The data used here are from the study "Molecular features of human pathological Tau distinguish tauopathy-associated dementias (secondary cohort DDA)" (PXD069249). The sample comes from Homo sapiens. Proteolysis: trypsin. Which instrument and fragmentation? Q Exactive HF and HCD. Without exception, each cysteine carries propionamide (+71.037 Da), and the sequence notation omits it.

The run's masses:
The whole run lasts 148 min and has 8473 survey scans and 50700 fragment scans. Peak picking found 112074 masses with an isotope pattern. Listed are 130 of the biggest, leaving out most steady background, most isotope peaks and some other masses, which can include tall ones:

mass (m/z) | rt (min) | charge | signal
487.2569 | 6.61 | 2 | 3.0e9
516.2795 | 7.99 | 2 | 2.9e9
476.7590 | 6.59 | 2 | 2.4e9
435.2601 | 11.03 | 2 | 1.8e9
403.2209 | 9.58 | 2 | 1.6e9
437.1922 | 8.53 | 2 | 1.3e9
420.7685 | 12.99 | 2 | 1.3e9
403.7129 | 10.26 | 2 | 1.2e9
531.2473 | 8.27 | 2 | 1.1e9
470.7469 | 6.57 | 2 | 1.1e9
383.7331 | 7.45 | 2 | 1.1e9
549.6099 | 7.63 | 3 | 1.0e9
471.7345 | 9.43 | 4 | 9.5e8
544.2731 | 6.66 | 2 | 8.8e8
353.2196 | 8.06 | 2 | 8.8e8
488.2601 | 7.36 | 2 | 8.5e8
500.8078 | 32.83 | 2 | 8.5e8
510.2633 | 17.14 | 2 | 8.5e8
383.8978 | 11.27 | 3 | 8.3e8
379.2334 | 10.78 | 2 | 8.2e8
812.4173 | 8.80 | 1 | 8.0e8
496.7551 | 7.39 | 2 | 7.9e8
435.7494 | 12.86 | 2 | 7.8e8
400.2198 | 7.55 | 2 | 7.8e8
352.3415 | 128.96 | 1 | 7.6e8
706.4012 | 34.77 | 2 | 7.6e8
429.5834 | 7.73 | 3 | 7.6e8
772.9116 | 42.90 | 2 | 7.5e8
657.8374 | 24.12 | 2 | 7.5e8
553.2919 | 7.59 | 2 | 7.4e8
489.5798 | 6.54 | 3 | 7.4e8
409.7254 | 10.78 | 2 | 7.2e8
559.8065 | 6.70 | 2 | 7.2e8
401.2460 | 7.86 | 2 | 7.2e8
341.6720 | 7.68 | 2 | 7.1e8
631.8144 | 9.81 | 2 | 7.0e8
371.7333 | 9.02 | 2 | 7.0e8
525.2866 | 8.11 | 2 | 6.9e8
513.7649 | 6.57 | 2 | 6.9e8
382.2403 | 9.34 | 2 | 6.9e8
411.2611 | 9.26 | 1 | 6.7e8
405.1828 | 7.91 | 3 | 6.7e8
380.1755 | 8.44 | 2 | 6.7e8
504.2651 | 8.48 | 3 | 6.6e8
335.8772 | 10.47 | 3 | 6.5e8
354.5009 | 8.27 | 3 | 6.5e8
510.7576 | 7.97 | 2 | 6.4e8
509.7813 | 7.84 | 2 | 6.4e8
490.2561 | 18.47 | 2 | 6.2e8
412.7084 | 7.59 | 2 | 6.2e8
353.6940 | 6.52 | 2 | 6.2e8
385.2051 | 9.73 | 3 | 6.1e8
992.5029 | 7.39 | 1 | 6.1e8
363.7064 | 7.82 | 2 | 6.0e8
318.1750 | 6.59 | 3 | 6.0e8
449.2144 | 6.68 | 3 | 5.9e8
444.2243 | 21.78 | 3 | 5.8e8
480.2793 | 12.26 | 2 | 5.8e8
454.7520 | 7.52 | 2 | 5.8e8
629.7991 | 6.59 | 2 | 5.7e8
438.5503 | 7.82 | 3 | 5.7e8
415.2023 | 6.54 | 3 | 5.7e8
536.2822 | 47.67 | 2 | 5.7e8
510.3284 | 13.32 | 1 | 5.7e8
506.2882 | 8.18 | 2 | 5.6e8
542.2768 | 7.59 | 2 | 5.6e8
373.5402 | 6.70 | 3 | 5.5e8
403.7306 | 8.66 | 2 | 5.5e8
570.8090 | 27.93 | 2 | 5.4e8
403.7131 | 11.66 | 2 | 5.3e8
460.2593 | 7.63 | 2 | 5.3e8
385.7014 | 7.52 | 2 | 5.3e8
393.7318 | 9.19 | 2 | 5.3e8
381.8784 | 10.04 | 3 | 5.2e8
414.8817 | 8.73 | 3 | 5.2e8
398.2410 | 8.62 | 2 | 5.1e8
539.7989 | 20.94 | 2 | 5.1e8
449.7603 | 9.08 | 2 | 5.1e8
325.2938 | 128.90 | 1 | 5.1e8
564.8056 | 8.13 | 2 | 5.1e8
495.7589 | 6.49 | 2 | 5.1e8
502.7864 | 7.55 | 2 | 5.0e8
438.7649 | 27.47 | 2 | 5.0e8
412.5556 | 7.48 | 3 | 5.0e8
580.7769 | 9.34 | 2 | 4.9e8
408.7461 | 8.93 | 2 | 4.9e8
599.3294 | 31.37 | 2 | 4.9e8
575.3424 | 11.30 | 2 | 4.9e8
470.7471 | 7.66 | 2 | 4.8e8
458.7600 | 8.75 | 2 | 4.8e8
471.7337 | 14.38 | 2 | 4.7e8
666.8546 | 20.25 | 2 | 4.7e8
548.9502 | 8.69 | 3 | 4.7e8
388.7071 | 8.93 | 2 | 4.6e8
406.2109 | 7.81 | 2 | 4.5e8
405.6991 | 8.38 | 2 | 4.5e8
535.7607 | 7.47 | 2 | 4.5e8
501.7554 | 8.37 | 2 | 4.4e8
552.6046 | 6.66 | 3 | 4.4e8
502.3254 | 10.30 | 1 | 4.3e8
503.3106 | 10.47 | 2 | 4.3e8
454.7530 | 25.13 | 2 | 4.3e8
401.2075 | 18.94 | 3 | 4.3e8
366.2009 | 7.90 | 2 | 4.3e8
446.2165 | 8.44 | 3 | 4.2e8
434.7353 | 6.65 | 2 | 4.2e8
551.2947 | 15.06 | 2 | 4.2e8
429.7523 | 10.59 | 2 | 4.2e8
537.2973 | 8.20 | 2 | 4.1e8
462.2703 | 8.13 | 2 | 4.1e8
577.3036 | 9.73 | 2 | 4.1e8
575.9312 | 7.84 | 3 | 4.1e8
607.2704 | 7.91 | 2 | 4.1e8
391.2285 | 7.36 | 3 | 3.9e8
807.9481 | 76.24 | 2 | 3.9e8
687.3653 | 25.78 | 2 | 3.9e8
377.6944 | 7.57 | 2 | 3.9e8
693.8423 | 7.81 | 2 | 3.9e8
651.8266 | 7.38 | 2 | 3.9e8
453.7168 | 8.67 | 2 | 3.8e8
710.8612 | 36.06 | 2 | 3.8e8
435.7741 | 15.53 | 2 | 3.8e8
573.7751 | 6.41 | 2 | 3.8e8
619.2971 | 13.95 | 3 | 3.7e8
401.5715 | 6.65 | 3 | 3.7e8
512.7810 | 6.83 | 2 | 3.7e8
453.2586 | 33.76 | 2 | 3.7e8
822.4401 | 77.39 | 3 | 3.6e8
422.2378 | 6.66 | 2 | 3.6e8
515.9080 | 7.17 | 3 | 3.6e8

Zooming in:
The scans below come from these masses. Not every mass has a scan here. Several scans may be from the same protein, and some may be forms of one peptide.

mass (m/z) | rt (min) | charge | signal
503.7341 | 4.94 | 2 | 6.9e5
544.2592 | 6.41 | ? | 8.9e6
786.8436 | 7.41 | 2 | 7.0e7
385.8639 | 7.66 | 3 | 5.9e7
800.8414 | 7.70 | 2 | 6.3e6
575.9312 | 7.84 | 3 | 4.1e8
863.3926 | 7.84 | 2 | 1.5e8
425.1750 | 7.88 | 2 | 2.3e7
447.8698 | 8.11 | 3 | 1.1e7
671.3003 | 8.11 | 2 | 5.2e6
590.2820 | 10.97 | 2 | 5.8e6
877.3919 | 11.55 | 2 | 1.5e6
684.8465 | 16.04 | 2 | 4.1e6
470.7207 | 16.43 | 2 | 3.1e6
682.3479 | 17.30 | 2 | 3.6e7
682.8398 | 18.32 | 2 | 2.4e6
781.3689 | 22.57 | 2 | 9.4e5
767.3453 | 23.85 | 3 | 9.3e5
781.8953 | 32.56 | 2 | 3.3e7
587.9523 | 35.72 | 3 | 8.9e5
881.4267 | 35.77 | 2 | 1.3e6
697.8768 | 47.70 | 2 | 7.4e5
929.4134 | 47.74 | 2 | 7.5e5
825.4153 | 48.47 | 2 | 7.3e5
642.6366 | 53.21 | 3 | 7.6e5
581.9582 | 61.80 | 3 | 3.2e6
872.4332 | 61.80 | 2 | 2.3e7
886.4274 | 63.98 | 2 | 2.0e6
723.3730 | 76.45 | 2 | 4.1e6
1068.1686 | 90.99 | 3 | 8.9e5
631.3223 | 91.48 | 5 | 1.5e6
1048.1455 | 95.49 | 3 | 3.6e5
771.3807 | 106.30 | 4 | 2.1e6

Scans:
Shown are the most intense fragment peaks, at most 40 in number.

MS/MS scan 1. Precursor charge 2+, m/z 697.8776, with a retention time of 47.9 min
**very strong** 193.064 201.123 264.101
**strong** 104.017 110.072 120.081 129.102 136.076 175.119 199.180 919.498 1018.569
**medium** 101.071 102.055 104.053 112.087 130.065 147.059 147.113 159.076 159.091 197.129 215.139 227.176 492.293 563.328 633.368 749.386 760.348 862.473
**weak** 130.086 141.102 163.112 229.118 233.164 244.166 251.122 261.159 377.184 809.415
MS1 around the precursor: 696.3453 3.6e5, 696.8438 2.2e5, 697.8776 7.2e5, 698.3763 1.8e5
Interpreted peaks: 193.064 y1, 264.101 y2, 377.184 y3, 492.293 b5, 563.328 b6, 749.386 b8, 862.473 b9, 919.498 b10, 1018.569 b11, 102.055 immonium E, 110.072 immonium H
Leading candidate: VAHALAEGLGVIAC
Match confidence: 0.99

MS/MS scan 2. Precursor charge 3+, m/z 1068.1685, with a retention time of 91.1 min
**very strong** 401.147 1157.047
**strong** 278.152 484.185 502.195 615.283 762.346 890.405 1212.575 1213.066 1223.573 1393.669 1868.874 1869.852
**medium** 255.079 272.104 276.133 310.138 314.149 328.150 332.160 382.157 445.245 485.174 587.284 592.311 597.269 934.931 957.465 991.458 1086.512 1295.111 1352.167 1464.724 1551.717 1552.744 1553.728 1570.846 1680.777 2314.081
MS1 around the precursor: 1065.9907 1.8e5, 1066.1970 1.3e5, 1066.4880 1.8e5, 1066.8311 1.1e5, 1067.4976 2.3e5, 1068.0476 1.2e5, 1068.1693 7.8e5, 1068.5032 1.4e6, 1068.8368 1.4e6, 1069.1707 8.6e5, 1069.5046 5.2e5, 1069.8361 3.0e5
Interpreted peaks: 278.152 y2, 592.311 y5, 957.465 y8, 1086.512 y9, 1223.573 y10, 1393.669 y12, 1464.724 y13, 1551.717 y14, 1680.777 y15, 1868.874 y17, 934.931 y17²⁺, 991.458 y18²⁺, 1157.047 y21²⁺, 272.104 b2, 401.147 b3, 502.195 b4, 615.283 b5, 762.346 b6, 890.405 b7, 1212.575 y22-NH3²⁺, 484.185 b4-H2O, 597.269 b5-H2O, 587.284 a5, 276.133 FQ internal, 310.138 PET-H2O internal, 314.149 PSF-H2O internal, 328.150 PET internal, 332.160 PSF internal, 445.245 PSFI internal
Leading candidate: CPETLFQPSFIGMESAGIHETTYNSIMK
Match confidence: 0.99

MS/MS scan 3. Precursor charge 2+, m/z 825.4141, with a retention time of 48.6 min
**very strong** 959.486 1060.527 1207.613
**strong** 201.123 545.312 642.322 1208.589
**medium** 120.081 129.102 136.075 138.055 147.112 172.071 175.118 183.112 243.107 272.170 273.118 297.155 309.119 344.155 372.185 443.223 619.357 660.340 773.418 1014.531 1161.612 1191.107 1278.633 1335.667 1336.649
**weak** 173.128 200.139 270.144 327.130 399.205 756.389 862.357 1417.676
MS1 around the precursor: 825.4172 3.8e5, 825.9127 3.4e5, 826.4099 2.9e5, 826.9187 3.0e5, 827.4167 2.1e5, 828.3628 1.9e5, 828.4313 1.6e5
Interpreted peaks: 147.112 y1, 545.312 y5, 660.340 y6, 773.418 y7, 959.486 y9, 1060.527 y10, 1207.613 y11, 1278.633 y12, 1335.667 y13, 201.123 b2, 372.185 b4, 443.223 b5, 129.102 y1-H2O, 642.322 y6-H2O, 756.389 y7-NH3, 183.112 b2-H2O, 297.155 b3-H2O, 173.128 a2, 172.071 NG internal, 243.107 NGA internal, 273.118 TNG internal, 344.155 TNGA internal, 399.205 PGMI internal, 120.081 immonium F
Leading candidate: VTNGAFTGEIS(fo)PGMIK
Match confidence: 0.90

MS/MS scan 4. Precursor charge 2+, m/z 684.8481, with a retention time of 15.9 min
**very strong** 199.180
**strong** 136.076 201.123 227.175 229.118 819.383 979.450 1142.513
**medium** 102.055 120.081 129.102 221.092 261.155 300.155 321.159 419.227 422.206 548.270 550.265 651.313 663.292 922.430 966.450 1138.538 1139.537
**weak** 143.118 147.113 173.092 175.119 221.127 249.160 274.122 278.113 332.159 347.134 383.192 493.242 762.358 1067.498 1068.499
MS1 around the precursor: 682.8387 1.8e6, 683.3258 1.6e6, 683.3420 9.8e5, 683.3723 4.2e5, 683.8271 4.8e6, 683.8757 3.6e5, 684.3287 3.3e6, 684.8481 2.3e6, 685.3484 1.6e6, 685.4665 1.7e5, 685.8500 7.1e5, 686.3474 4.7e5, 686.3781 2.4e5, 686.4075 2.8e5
Interpreted peaks: 147.113 y1, 321.159 y2, 422.206 y3, 493.242 y4, 550.265 y5, 651.313 y6, 922.430 y9, 979.450 y10, 1142.513 y11, 227.175 b2, 129.102 y1-H2O, 199.180 a2, 173.092 AT internal, 201.123 VT internal, 221.092 YG internal, 278.113 YGG internal, 136.076 immonium Y
Leading candidate: IIYGGS(fo)VTGATCK
Match confidence: 0.85

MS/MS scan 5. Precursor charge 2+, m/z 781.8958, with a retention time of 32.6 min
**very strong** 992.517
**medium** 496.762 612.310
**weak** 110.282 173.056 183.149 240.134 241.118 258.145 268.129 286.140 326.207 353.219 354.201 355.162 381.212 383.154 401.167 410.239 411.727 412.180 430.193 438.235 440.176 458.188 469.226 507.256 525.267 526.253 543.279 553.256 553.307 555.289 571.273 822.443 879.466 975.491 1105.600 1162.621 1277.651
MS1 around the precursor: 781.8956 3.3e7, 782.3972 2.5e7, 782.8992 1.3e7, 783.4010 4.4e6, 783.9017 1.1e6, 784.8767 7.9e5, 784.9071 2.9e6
Interpreted peaks: 571.273 y4, 543.279 y9²⁺, 992.517 b9, 496.762 b9²⁺, 975.491 b9-NH3
Leading candidate: SYARSSNLIMHQR
Match confidence: 0.50

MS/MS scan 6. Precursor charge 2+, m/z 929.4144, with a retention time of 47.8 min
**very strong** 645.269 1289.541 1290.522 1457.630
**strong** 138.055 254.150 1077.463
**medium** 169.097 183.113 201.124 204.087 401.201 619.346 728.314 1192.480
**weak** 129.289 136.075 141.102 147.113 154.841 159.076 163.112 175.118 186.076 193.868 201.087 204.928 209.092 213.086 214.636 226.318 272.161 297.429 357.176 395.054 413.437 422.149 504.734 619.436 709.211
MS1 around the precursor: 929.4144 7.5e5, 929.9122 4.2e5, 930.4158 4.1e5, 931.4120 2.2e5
Interpreted peaks: 147.113 y1, 728.314 y6, 1077.463 y9, 1192.480 y10, 1289.541 y11, 645.269 y11²⁺, 1457.630 y13, 201.124 b2, 272.161 b3, 401.201 b4, 183.113 b2-H2O, 254.150 b3-H2O, 141.102 PA-CO internal, 159.076 SA internal, 169.097 PA internal, 201.087 AE internal, 213.086 PD internal, 136.075 immonium Y
Leading candidate: LSAEPAPDFSDYSEMAK
Match confidence: 0.99

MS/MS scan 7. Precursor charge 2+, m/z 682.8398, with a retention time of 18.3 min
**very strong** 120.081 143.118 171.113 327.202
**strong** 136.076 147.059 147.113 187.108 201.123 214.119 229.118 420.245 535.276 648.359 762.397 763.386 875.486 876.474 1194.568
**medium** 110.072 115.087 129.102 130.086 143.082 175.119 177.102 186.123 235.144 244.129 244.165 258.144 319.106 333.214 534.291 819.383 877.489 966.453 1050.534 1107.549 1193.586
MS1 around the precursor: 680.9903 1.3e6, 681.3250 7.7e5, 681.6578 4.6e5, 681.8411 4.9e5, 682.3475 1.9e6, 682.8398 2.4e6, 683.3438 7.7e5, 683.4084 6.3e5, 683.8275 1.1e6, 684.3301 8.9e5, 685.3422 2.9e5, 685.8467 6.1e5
Interpreted peaks: 147.113 y1, 333.214 y3, 420.245 y4, 535.276 y5, 648.359 y6, 763.386 y7, 876.474 y8, 1050.534 y9, 1107.549 y10, 1194.568 y11, 171.113 b2, 258.144 b3, 129.102 y1-H2O, 130.086 y1-NH3, 143.118 a2, 187.108 SV internal, 201.123 LD-CO internal, 229.118 LD internal, 319.106 SGC internal
Leading candidate: VASGCLDIN(deam)SSVK
Match confidence: 0.98

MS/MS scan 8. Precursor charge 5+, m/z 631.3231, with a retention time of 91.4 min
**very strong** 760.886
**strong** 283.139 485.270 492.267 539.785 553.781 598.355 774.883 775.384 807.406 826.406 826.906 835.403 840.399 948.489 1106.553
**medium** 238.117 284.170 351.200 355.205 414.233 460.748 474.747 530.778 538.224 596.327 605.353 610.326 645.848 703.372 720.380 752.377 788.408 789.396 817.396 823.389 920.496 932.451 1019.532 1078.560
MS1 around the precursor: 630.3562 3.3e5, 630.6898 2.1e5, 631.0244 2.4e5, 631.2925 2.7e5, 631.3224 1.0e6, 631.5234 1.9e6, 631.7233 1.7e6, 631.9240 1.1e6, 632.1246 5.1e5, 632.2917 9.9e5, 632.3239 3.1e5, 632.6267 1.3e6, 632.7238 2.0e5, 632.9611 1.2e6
Interpreted peaks: 284.170 y2, 355.205 y3, 492.267 y4, 605.353 y5, 720.380 y6, 835.403 y7, 948.489 y8, 474.747 y8²⁺, 1019.532 y9, 1106.553 y10, 553.781 y10²⁺, 610.326 y11²⁺, 645.848 y12²⁺, 414.233 b4, 485.270 b5, 598.355 b6, 596.327 b12²⁺, 703.372 b14²⁺, 760.886 b15²⁺, 826.406 b16²⁺, 817.396 y7-H2O, 752.377 b15-NH3²⁺, 283.139 PNA internal, 826.906 b16²⁺ M+1
Leading candidate: KVADALTNAVAHVDDMPNALSALS(fo)DLHAHK
Match confidence: 0.80
Other candidates: KVADALTNAVAHVDDMPNALS(fo)ALSDLHAHK (confidence 0.05)

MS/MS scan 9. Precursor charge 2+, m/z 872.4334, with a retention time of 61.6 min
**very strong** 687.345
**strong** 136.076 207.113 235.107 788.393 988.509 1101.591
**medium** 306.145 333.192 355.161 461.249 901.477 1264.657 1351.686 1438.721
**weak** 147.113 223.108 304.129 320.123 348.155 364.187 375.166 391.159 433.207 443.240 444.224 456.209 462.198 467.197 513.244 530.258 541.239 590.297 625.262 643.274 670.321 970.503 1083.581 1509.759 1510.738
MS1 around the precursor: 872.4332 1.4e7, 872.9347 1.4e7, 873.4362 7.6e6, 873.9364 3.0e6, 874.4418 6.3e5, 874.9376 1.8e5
Interpreted peaks: 147.113 y1, 333.192 y2, 461.249 y3, 590.297 y4, 687.345 y5, 788.393 y6, 901.477 y7, 988.509 y8, 1101.591 y9, 1264.657 y10, 1351.686 y11, 1438.721 y12, 1509.759 y13, 235.107 b2, 306.145 b3, 643.274 b6, 443.240 y3-H2O, 444.224 y3-NH3, 670.321 y5-NH3, 970.503 y8-H2O, 1083.581 y9-H2O, 375.166 b4-H2O, 462.198 b5-H2O, 625.262 b6-H2O, 207.113 a2, 355.161 PEQ internal, 364.187 SYL internal, 456.209 TPEQ internal, 541.239 PEQW internal, 136.076 immonium Y
Leading candidate: YAASSYLSLTPEQWK
Match confidence: 0.99

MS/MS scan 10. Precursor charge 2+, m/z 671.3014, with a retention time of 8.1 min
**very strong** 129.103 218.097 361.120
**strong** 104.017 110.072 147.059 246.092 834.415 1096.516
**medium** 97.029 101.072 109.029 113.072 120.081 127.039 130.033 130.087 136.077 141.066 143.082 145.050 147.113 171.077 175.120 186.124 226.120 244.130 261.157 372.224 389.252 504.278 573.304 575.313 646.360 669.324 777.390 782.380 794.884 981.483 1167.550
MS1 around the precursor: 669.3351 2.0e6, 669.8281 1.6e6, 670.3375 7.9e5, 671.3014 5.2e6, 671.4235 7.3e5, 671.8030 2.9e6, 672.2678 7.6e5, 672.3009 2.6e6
Interpreted peaks: 147.113 y1, 261.157 y2, 389.252 y3, 504.278 y4, 575.313 y5, 646.360 y6, 777.390 y7, 834.415 y8, 981.483 y9, 1096.516 y10, 1167.550 y11, 246.092 b2, 361.120 b3, 129.103 y1-H2O, 130.087 y1-NH3, 244.130 y2-NH3, 372.224 y3-NH3, 147.059 a1, 218.097 a2, 143.082 AA internal, 120.081 immonium F
Leading candidate: CADFGMAADKNK
Match confidence: 0.99

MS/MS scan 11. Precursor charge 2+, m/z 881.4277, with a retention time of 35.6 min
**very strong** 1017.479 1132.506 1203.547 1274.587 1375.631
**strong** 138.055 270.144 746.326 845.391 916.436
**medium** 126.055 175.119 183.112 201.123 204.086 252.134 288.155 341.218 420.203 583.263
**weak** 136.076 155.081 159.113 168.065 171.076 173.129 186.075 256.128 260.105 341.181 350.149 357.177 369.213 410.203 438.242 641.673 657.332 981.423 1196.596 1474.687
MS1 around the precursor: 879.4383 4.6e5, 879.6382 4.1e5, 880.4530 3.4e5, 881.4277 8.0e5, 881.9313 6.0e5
Interpreted peaks: 175.119 y1, 420.203 y3, 583.263 y4, 746.326 y5, 845.391 y6, 916.436 y7, 1017.479 y8, 1132.506 y9, 1203.547 y10, 1274.587 y11, 1375.631 y12, 1474.687 y13, 201.123 b2, 288.155 b3, 183.112 b2-H2O, 270.144 b3-H2O, 369.213 b4-H2O, 173.129 a2, 136.076 immonium Y
Leading candidate: LSSVTAADTAVYYCAR
Match confidence: 0.99

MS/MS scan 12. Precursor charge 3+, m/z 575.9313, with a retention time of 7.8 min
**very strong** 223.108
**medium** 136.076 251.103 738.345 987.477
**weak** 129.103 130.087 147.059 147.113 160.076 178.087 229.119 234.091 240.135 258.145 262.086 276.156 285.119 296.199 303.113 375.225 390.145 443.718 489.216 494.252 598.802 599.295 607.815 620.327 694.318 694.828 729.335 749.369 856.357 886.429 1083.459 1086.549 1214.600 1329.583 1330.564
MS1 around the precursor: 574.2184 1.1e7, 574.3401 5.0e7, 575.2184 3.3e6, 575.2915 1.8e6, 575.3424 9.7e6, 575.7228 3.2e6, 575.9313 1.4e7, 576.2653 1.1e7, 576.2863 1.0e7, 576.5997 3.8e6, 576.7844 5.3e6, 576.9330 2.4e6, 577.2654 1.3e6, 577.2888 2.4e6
Interpreted peaks: 147.113 y1, 276.156 y2, 375.225 y3, 620.327 y6, 749.369 y7, 886.429 y8, 443.718 y8²⁺, 987.477 y9, 1086.549 y10, 1214.600 y11, 694.828 y12²⁺, 738.345 y13²⁺, 251.103 b2, 489.216 b8²⁺, 129.103 y1-H2O, 130.087 y1-NH3, 258.145 y2-H2O, 598.802 y11-H2O²⁺, 599.295 y11-NH3²⁺, 729.335 y13-H2O²⁺, 223.108 a2, 229.119 VE internal, 234.091 SC-CO internal, 262.086 SC internal, 303.113 CQ internal, 390.145 SCQ internal, 136.076 immonium Y
Leading candidate: SYSCQVTHEGSTVEK
Match confidence: 0.99

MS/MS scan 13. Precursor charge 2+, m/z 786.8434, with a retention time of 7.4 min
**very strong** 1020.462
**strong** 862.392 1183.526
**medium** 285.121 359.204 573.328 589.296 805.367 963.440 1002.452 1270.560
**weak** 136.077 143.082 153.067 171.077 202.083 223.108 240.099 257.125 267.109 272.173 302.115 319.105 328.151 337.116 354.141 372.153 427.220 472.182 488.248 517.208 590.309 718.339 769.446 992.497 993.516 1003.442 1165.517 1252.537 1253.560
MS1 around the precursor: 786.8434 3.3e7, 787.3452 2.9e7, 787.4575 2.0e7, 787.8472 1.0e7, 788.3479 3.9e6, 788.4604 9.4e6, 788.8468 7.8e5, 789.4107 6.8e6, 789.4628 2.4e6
Interpreted peaks: 272.173 y2, 359.204 y3, 488.248 y4, 589.296 y5, 718.339 y6, 805.367 y7, 862.392 y8, 963.440 y9, 1020.462 y10, 1183.526 y11, 1270.560 y12, 202.083 b3, 1002.452 y10-H2O, 1003.442 y10-NH3, 1165.517 y11-H2O, 1252.537 y12-H2O, 285.121 b4-H2O, 372.153 b5-H2O, 136.077 immonium Y
Leading candidate: GGSTSYGTGSETESPR
Match confidence: 0.99

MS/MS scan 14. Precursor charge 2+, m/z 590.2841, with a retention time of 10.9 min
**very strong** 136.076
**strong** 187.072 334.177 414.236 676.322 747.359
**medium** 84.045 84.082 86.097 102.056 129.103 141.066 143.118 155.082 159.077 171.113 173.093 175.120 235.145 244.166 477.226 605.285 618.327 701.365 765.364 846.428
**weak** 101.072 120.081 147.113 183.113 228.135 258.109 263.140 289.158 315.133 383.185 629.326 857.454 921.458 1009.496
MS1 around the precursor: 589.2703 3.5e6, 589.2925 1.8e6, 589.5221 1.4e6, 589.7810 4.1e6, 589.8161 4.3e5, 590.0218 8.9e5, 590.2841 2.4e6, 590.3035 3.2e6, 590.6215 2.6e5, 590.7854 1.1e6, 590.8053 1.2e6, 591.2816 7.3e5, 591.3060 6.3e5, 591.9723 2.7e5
Interpreted peaks: 175.120 y1, 477.226 y4, 605.285 y5, 676.322 y6, 747.359 y7, 84.045 immonium Q-NH3, 86.097 immonium L/I, 101.072 immonium Q
Leading candidate: TM(ox)AIAAQGACR
Match confidence: 0.70
Other candidates: TAM(ox)IAAQGACR (confidence 0.30)

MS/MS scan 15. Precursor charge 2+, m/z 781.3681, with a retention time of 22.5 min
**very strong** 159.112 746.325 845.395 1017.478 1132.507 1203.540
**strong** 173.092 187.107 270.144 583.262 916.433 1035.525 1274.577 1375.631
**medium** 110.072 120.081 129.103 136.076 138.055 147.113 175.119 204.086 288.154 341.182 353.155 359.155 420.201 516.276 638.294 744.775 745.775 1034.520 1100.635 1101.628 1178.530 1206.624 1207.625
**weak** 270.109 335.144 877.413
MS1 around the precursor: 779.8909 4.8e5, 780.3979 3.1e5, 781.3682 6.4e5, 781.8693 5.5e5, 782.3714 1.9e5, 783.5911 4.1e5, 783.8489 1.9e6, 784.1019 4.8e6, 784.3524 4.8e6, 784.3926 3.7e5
Relative to scan 11, the neutral mass is about 200.12 Da lighter. Shared peaks include that scan's y5, y6, y7, y8, y9, y10, y11 and y12.
Interpreted peaks: 175.119 y1, 420.201 y3, 583.262 y4, 746.325 y5, 845.395 y6, 916.433 y7, 1017.478 y8, 1132.507 y9, 1203.540 y10, 1274.577 y11, 1375.631 y12, 187.107 b2, 288.154 b3, 270.144 b3-H2O, 341.182 b4-H2O, 159.112 a2, 173.092 TA internal, 359.155 TAAD internal, 136.076 immonium Y
Leading candidate: SVTAADTAVYYCAR
Match confidence: 0.99

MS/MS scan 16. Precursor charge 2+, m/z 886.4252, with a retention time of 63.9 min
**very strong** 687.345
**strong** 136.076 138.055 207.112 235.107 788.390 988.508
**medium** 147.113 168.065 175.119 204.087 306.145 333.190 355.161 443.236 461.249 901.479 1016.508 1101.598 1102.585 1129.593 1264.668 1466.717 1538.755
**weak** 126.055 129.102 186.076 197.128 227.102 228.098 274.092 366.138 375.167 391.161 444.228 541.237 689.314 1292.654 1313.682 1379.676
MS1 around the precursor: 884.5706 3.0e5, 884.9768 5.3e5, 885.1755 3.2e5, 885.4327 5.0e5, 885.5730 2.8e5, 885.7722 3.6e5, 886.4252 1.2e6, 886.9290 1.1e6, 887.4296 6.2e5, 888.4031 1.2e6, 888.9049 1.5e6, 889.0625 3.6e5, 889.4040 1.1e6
Compared with scan 9, the neutral mass is about 27.98 Da heavier. Recurring here: scan 9's b2, b3, y1, y2, y3, y5, y6 and y7. Moved by the same mass: scan 9's y8 to 1016.508, y9 to 1129.593, y10 to 1292.654, y11 to 1379.676, y12 to 1466.717.
Interpreted peaks: 147.113 y1, 333.190 y2, 461.249 y3, 687.345 y5, 788.390 y6, 901.479 y7, 1016.508 y8, 1129.593 y9, 1292.654 y10, 1379.676 y11, 1466.717 y12, 235.107 b2, 306.145 b3, 129.102 y1-H2O, 443.236 y3-H2O, 444.228 y3-NH3, 375.167 b4-H2O, 207.112 a2, 227.102 PE internal, 355.161 PEQ internal, 541.237 PEQW internal, 136.076 immonium Y
Leading candidate: YAASSYLS(fo)LTPEQWK
Match confidence: 0.55
Other candidates: YAASS(fo)YLSLTPEQWK (confidence 0.35)

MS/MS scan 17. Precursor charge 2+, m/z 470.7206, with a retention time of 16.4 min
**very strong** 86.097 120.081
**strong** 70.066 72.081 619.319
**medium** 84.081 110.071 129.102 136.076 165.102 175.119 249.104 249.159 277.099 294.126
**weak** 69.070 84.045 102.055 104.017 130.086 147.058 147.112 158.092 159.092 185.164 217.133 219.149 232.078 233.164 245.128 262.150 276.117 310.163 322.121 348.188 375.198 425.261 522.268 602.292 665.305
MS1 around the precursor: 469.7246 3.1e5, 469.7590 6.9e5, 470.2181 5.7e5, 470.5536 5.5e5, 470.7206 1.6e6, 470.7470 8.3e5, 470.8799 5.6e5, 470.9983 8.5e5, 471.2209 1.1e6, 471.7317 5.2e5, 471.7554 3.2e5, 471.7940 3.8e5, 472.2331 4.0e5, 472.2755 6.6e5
Interpreted peaks: 175.119 y1, 375.198 y3, 522.268 y4, 619.319 y5, 310.163 y5²⁺, 322.121 b2, 158.092 y1-NH3, 602.292 y5-NH3, 294.126 a2, 217.133 PF-CO internal, 245.128 PF internal, 70.066 immonium P, 84.045 immonium E-H2O, 102.055 immonium E, 120.081 immonium F
Leading candidate: FCPFAER
Match confidence: 0.98

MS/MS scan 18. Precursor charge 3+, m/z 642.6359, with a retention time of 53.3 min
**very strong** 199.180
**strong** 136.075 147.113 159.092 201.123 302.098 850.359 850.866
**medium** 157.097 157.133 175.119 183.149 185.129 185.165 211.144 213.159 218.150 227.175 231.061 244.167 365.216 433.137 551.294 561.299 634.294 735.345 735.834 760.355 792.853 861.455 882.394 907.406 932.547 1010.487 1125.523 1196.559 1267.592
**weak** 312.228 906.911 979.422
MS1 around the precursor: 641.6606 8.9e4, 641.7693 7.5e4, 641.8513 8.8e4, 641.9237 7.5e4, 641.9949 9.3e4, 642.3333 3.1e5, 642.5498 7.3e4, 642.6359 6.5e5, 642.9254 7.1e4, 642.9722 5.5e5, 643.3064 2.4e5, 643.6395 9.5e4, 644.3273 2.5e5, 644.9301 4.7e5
Interpreted peaks: 147.113 y1, 218.150 y2, 365.216 y3, 551.294 y4, 882.394 y7, 1010.487 y8, 1125.523 y9, 1196.559 y10, 1267.592 y11, 634.294 y11²⁺, 735.345 y13²⁺, 792.853 y14²⁺, 850.359 y15²⁺, 906.911 y16²⁺, 227.175 b2, 201.123 y2-NH3, 199.180 a2, 231.061 DD internal, 302.098 DDA internal, 433.137 DDAM internal, 159.092 immonium W, 850.866 y15²⁺ M+1
Leading candidate: LLDDAMAADKSDEWFAK
Match confidence: 0.99

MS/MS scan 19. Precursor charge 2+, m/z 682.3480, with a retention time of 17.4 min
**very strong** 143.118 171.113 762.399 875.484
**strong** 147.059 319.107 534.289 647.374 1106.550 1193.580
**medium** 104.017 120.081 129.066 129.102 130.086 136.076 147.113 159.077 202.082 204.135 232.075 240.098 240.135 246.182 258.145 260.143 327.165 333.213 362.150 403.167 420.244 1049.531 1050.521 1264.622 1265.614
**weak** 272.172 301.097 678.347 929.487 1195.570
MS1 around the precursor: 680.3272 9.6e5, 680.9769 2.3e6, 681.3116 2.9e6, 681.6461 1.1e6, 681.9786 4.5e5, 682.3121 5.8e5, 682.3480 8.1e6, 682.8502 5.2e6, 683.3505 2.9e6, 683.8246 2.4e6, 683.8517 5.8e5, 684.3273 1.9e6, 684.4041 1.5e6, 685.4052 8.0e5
Relative to scan 7, the neutral mass is about 0.98 Da lighter. Recurring here: that scan's b2, b3, y1, y3 and y4. Shifted by that mass: scan 7's y5 to 534.289, y6 to 647.374, y7 to 762.399, y8 to 875.484, y9 to 1049.531.
Interpreted peaks: 147.113 y1, 246.182 y2, 333.213 y3, 420.244 y4, 534.289 y5, 647.374 y6, 762.399 y7, 875.484 y8, 1049.531 y9, 1106.550 y10, 1193.580 y11, 1264.622 y12, 171.113 b2, 258.145 b3, 129.102 y1-H2O, 130.086 y1-NH3, 240.135 b3-H2O, 143.118 a2, 159.077 AS internal, 202.082 NS internal, 232.075 GC internal, 301.097 SGC-H2O internal, 319.107 SGC internal, 403.167 CLD internal
Leading candidate: VASGCLDINSSVK
Match confidence: 0.99

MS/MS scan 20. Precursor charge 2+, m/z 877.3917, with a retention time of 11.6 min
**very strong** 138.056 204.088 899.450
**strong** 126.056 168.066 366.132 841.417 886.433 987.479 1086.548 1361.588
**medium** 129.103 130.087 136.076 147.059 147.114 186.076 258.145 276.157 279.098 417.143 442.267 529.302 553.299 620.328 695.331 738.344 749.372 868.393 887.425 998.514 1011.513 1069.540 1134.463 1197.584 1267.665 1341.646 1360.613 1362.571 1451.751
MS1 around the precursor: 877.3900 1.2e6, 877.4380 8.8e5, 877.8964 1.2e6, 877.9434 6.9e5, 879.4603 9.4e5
Compared with scan 12, the neutral mass is about 28.00 Da heavier. Shared peaks include scan 12's y1, y2, y6, y7, y8, y9, y10 and y13²⁺. Shifted by that mass: that scan's b2 to 279.098.
Interpreted peaks: 147.114 y1, 276.157 y2, 620.328 y6, 749.372 y7, 886.433 y8, 987.479 y9, 1086.548 y10, 738.344 y13²⁺, 279.098 b2, 366.132 b3, 1134.463 b9, 129.103 y1-H2O, 130.087 y1-NH3, 258.145 y2-H2O, 1197.584 y11-NH3, 868.393 parent-H2O²⁺, 136.076 immonium Y
Leading candidate: S(fo)YSCQVTHEGSTVEK
Match confidence: 0.85

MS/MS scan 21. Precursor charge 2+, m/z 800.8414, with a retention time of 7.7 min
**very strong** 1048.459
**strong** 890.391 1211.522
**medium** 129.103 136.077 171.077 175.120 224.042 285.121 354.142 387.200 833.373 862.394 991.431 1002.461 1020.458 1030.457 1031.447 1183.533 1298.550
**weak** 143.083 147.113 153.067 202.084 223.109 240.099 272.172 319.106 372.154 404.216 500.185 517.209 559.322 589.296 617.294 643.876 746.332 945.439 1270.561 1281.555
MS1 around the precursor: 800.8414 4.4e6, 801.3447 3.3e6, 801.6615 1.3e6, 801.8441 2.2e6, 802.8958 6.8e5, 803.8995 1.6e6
Compared with scan 13, this peptide measures about 28.00 Da heavier. Shared peaks include that scan's b3 and y2. Shifted by that mass: that scan's y3 to 387.200, y5 to 617.294, y6 to 746.332, y7 to 833.373, y8 to 890.391.
Interpreted peaks: 175.120 y1, 272.172 y2, 387.200 y3, 617.294 y5, 746.332 y6, 833.373 y7, 890.391 y8, 991.431 y9, 1048.459 y10, 1211.522 y11, 1298.550 y12, 202.084 b3, 1030.457 y10-H2O, 1031.447 y10-NH3, 285.121 b4-H2O, 372.154 b5-H2O, 136.077 immonium Y
Leading candidate: GGSTSYGTGSETES(fo)PR
Match confidence: 0.85

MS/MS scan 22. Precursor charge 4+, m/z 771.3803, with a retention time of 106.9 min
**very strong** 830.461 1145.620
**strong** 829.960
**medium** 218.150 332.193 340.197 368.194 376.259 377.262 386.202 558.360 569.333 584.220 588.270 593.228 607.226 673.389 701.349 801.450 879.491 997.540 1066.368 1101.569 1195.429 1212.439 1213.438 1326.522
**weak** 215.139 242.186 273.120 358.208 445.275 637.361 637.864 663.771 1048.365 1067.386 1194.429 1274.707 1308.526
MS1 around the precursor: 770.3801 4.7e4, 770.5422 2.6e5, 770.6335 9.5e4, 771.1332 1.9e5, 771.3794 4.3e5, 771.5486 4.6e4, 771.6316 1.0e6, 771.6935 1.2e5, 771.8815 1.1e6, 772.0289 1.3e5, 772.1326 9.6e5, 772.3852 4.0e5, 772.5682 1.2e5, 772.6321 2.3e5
Interpreted peaks: 218.150 y2, 332.193 y3, 445.275 y4, 558.360 y5, 673.389 y6, 1145.620 y10, 637.361 y11²⁺, 801.450 y15²⁺, 829.960 y16²⁺, 879.491 y17²⁺, 1212.439 b11, 1194.429 b11-H2O, 215.139 a2, 242.186 LK internal, 273.120 GGAS internal, 588.270 PEFVD internal, 701.349 PEFVDI internal, 637.864 y11²⁺ M+1, 830.461 y16²⁺ M+1
Leading candidate: ELASQPDVDGFLVGGASLKPEFVDIINAK, carrying an iron(III) ion in place of three protons (+52.911 Da) at an undetermined site
Match confidence: 0.40

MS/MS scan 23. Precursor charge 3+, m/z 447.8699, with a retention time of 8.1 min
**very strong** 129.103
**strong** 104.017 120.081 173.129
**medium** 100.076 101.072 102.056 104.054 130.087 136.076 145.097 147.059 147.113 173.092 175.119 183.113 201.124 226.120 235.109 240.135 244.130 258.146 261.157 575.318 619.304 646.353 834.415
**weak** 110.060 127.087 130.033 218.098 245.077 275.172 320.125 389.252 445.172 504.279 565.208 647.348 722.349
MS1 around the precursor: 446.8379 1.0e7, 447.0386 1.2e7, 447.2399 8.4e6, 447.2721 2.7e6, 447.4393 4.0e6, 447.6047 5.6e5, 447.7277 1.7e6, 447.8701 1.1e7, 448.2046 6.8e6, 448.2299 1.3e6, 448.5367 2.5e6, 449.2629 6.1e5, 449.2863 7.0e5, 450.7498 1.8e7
The same neutral mass as scan 10, at another charge and at about the same time. Recurring here: that scan's y1, y2, y3, y4, y5, y6 and y8.
Interpreted peaks: 147.113 y1, 261.157 y2, 389.252 y3, 504.279 y4, 575.318 y5, 646.353 y6, 834.415 y8, 565.208 b5, 129.103 y1-H2O, 130.087 y1-NH3, 244.130 y2-NH3, 147.059 a1, 218.098 a2, 320.125 DFG internal, 104.054 immonium M, 120.081 immonium F
Leading candidate: CADFGMAADKNK
Match confidence: 0.99

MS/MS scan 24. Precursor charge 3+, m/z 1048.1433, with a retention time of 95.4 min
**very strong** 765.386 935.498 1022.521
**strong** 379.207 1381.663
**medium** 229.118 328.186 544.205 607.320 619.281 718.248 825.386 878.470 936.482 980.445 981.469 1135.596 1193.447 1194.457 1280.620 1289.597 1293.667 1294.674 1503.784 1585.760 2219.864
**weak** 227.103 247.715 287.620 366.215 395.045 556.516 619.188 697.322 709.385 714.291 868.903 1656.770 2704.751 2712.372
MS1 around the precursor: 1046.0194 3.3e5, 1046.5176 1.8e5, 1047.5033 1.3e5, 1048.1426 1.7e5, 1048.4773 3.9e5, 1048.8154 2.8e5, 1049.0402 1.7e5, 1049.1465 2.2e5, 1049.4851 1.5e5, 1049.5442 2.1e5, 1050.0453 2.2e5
Interpreted peaks: 379.207 y3, 607.320 y5, 765.386 y7, 878.470 y8, 935.498 y9, 1022.521 y10, 1135.596 y11, 1293.667 y13, 229.118 b2, 328.186 b3, 1193.447 b11, 1503.784 y15-H2O, 227.103 PE internal, 544.205 PEAMD internal, 1194.457 b11 M+1, 1294.674 y13 M+1
Leading candidate: EVVTSEDGSDCPEAMDLGTLSGIGTLDGFR
Match confidence: 0.90
Likely co-fragmented peptide: VLLDAGFTNELVQNYWSK, 2+, precursor 1049.04. Ions: 825.386 y6, 1280.620 y10, 1381.663 y11, 1585.760 y13

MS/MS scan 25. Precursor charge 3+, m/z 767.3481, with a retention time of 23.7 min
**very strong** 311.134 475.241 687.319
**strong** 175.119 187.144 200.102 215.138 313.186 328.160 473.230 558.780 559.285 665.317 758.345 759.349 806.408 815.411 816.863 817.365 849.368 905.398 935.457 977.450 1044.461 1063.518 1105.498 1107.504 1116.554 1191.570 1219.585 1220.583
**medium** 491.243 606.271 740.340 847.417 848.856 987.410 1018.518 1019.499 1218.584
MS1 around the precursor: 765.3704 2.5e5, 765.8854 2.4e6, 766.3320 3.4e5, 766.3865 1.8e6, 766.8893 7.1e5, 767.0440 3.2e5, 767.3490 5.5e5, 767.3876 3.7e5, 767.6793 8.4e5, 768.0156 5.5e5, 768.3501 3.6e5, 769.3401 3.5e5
Interpreted peaks: 175.119 y1, 475.241 y3, 687.319 y5, 815.411 y6, 1116.554 y9, 558.780 y9²⁺, 848.856 y14²⁺, 905.398 y15²⁺, 200.102 b2, 328.160 b3, 473.230 y7-NH3²⁺, 816.863 y14-CH4SO²⁺, 311.134 b3-NH3, 559.285 y9²⁺ M+1, 817.365 y14-CH4SO²⁺ M+1
Leading candidate: QAQYLGM(ox)SCDGPFKPDHYR
Match confidence: 0.99
Likely co-fragmented peptide: IAQLEEQLDNETK, 2+, precursor 765.89. Ions: 313.186 b3, 491.243 y4, 606.271 y5, 847.417 y7, 1105.498 y9, 1218.584 y10

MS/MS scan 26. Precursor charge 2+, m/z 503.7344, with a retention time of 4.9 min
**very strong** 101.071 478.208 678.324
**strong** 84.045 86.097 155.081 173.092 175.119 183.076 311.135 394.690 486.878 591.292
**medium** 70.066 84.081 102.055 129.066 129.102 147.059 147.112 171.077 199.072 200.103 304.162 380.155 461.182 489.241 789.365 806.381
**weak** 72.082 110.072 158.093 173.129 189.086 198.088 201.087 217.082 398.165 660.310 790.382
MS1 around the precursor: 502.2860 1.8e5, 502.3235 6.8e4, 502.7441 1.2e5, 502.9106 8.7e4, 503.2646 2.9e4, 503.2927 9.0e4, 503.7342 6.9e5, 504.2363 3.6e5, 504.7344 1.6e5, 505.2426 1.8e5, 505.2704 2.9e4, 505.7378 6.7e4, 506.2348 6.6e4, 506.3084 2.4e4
Interpreted peaks: 175.119 y1, 304.162 y2, 478.208 y3, 591.292 y4, 678.324 y5, 806.381 y6, 201.087 b2, 158.093 y1-NH3, 461.182 y3-NH3, 660.310 y5-H2O, 394.690 y6-H2O²⁺, 183.076 b2-H2O, 311.135 b3-H2O, 398.165 b4-H2O, 102.055 a1, 173.092 a2, 200.103 AQ internal, 84.045 immonium E-H2O, 86.097 immonium L/I, 101.071 immonium Q
Leading candidate: EAQSICER
Match confidence: 0.99

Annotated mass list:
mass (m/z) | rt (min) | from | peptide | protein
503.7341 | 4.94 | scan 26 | EAQSICER | AP2B1 (or a close relative)
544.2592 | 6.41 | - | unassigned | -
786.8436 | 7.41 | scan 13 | GGSTSYGTGSETESPR | FGA
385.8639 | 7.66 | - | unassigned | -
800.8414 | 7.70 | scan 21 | GGSTSYGTGSETES(fo)PR | FGA
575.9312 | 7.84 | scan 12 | SYSCQVTHEGSTVEK | Immunoglobulin lambda-1 light chain (P0DOX8) (or a close relative)
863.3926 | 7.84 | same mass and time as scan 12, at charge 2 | SYSCQVTHEGSTVEK | Immunoglobulin lambda-1 light chain (P0DOX8) (or a close relative)
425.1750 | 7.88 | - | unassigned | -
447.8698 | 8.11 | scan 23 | CADFGMAADKNK | PCCB
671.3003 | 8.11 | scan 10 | CADFGMAADKNK | PCCB
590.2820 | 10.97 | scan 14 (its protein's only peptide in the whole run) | TM(ox)AIAAQGACR (uncertain) | OBSCN, if the peptide is right (rests on one peptide)
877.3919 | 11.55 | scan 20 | S(fo)YSCQVTHEGSTVEK | Immunoglobulin lambda-1 light chain (P0DOX8) (or a close relative)
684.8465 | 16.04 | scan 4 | IIYGGS(fo)VTGATCK | TPI1
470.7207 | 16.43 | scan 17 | FCPFAER | GSTO1
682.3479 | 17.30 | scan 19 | VASGCLDINSSVK | PCCB
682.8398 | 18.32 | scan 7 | VASGCLDIN(deam)SSVK | PCCB
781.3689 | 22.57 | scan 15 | SVTAADTAVYYCAR | IGHV4-31 (or a close relative)
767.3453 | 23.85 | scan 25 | QAQYLGM(ox)SCDGPFKPDHYR | AHCY
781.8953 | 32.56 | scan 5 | SYARSSNLIMHQR (uncertain) | ZNF267, if the peptide is right
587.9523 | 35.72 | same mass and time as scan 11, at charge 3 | LSSVTAADTAVYYCAR | IGHV4-31 (or a close relative)
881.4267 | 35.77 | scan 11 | LSSVTAADTAVYYCAR | IGHV4-31 (or a close relative)
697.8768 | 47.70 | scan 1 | VAHALAEGLGVIAC | TPI1
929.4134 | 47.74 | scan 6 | LSAEPAPDFSDYSEMAK | RTN4
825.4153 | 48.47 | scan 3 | VTNGAFTGEIS(fo)PGMIK | TPI1
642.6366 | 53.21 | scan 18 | LLDDAMAADKSDEWFAK | GLOD4
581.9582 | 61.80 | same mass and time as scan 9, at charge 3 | YAASSYLSLTPEQWK | Immunoglobulin lambda-1 light chain (P0DOX8) (or a close relative)
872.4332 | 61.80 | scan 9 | YAASSYLSLTPEQWK | Immunoglobulin lambda-1 light chain (P0DOX8) (or a close relative)
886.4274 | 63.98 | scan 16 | YAASSYLS(fo)LTPEQWK (site uncertain) | Immunoglobulin lambda-1 light chain (P0DOX8) (or a close relative)
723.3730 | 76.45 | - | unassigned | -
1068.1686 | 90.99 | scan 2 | CPETLFQPSFIGMESAGIHETTYNSIMK | ACTC1 (or a close relative)
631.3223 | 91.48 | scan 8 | KVADALTNAVAHVDDMPNALSALS(fo)DLHAHK (site uncertain) | HBA1 (or a close relative)
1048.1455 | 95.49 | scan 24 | EVVTSEDGSDCPEAMDLGTLSGIGTLDGFR | FGA
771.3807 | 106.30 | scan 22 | ELASQPDVDGFLVGGASLKPEFVDIINAK and an iron(III) ion in place of three protons (+52.911 Da), position not fixed by the fragments (only a guess) | TPI1, if the peptide is right

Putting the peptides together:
- Scans 1, 3 and 4: 3 peptides of Triosephosphate isomerase (TPI1, P60174). These scans cover residues 70-85, 114-127 and 207-219 of its 249 residues. Scan 22 may belong here too.
- Scans 7, 10, 19 and 23: 2 peptides of Propionyl-CoA carboxylase beta chain, mitochondrial (PCCB, P05166). These scans cover residues 90-101 and 361-373 of its 539 residues.
- Scans 9, 12, 16 and 20: 2 peptides of Immunoglobulin lambda-1 light chain (P0DOX8). These scans cover residues 176-190 and 194-208 of its 216 residues. Each could also come from a close relative.
- Scans 11 and 15: 2 peptides of Immunoglobulin heavy variable 4-31 (IGHV4-31, P0DP07). These scans cover residues 103-118 of its 118 residues. Each could also come from a close relative.
- Scans 13, 21 and 24: 2 peptides of Fibrinogen alpha chain (FGA, P02671). These scans cover residues 272-287 and 481-510 of its 866 residues.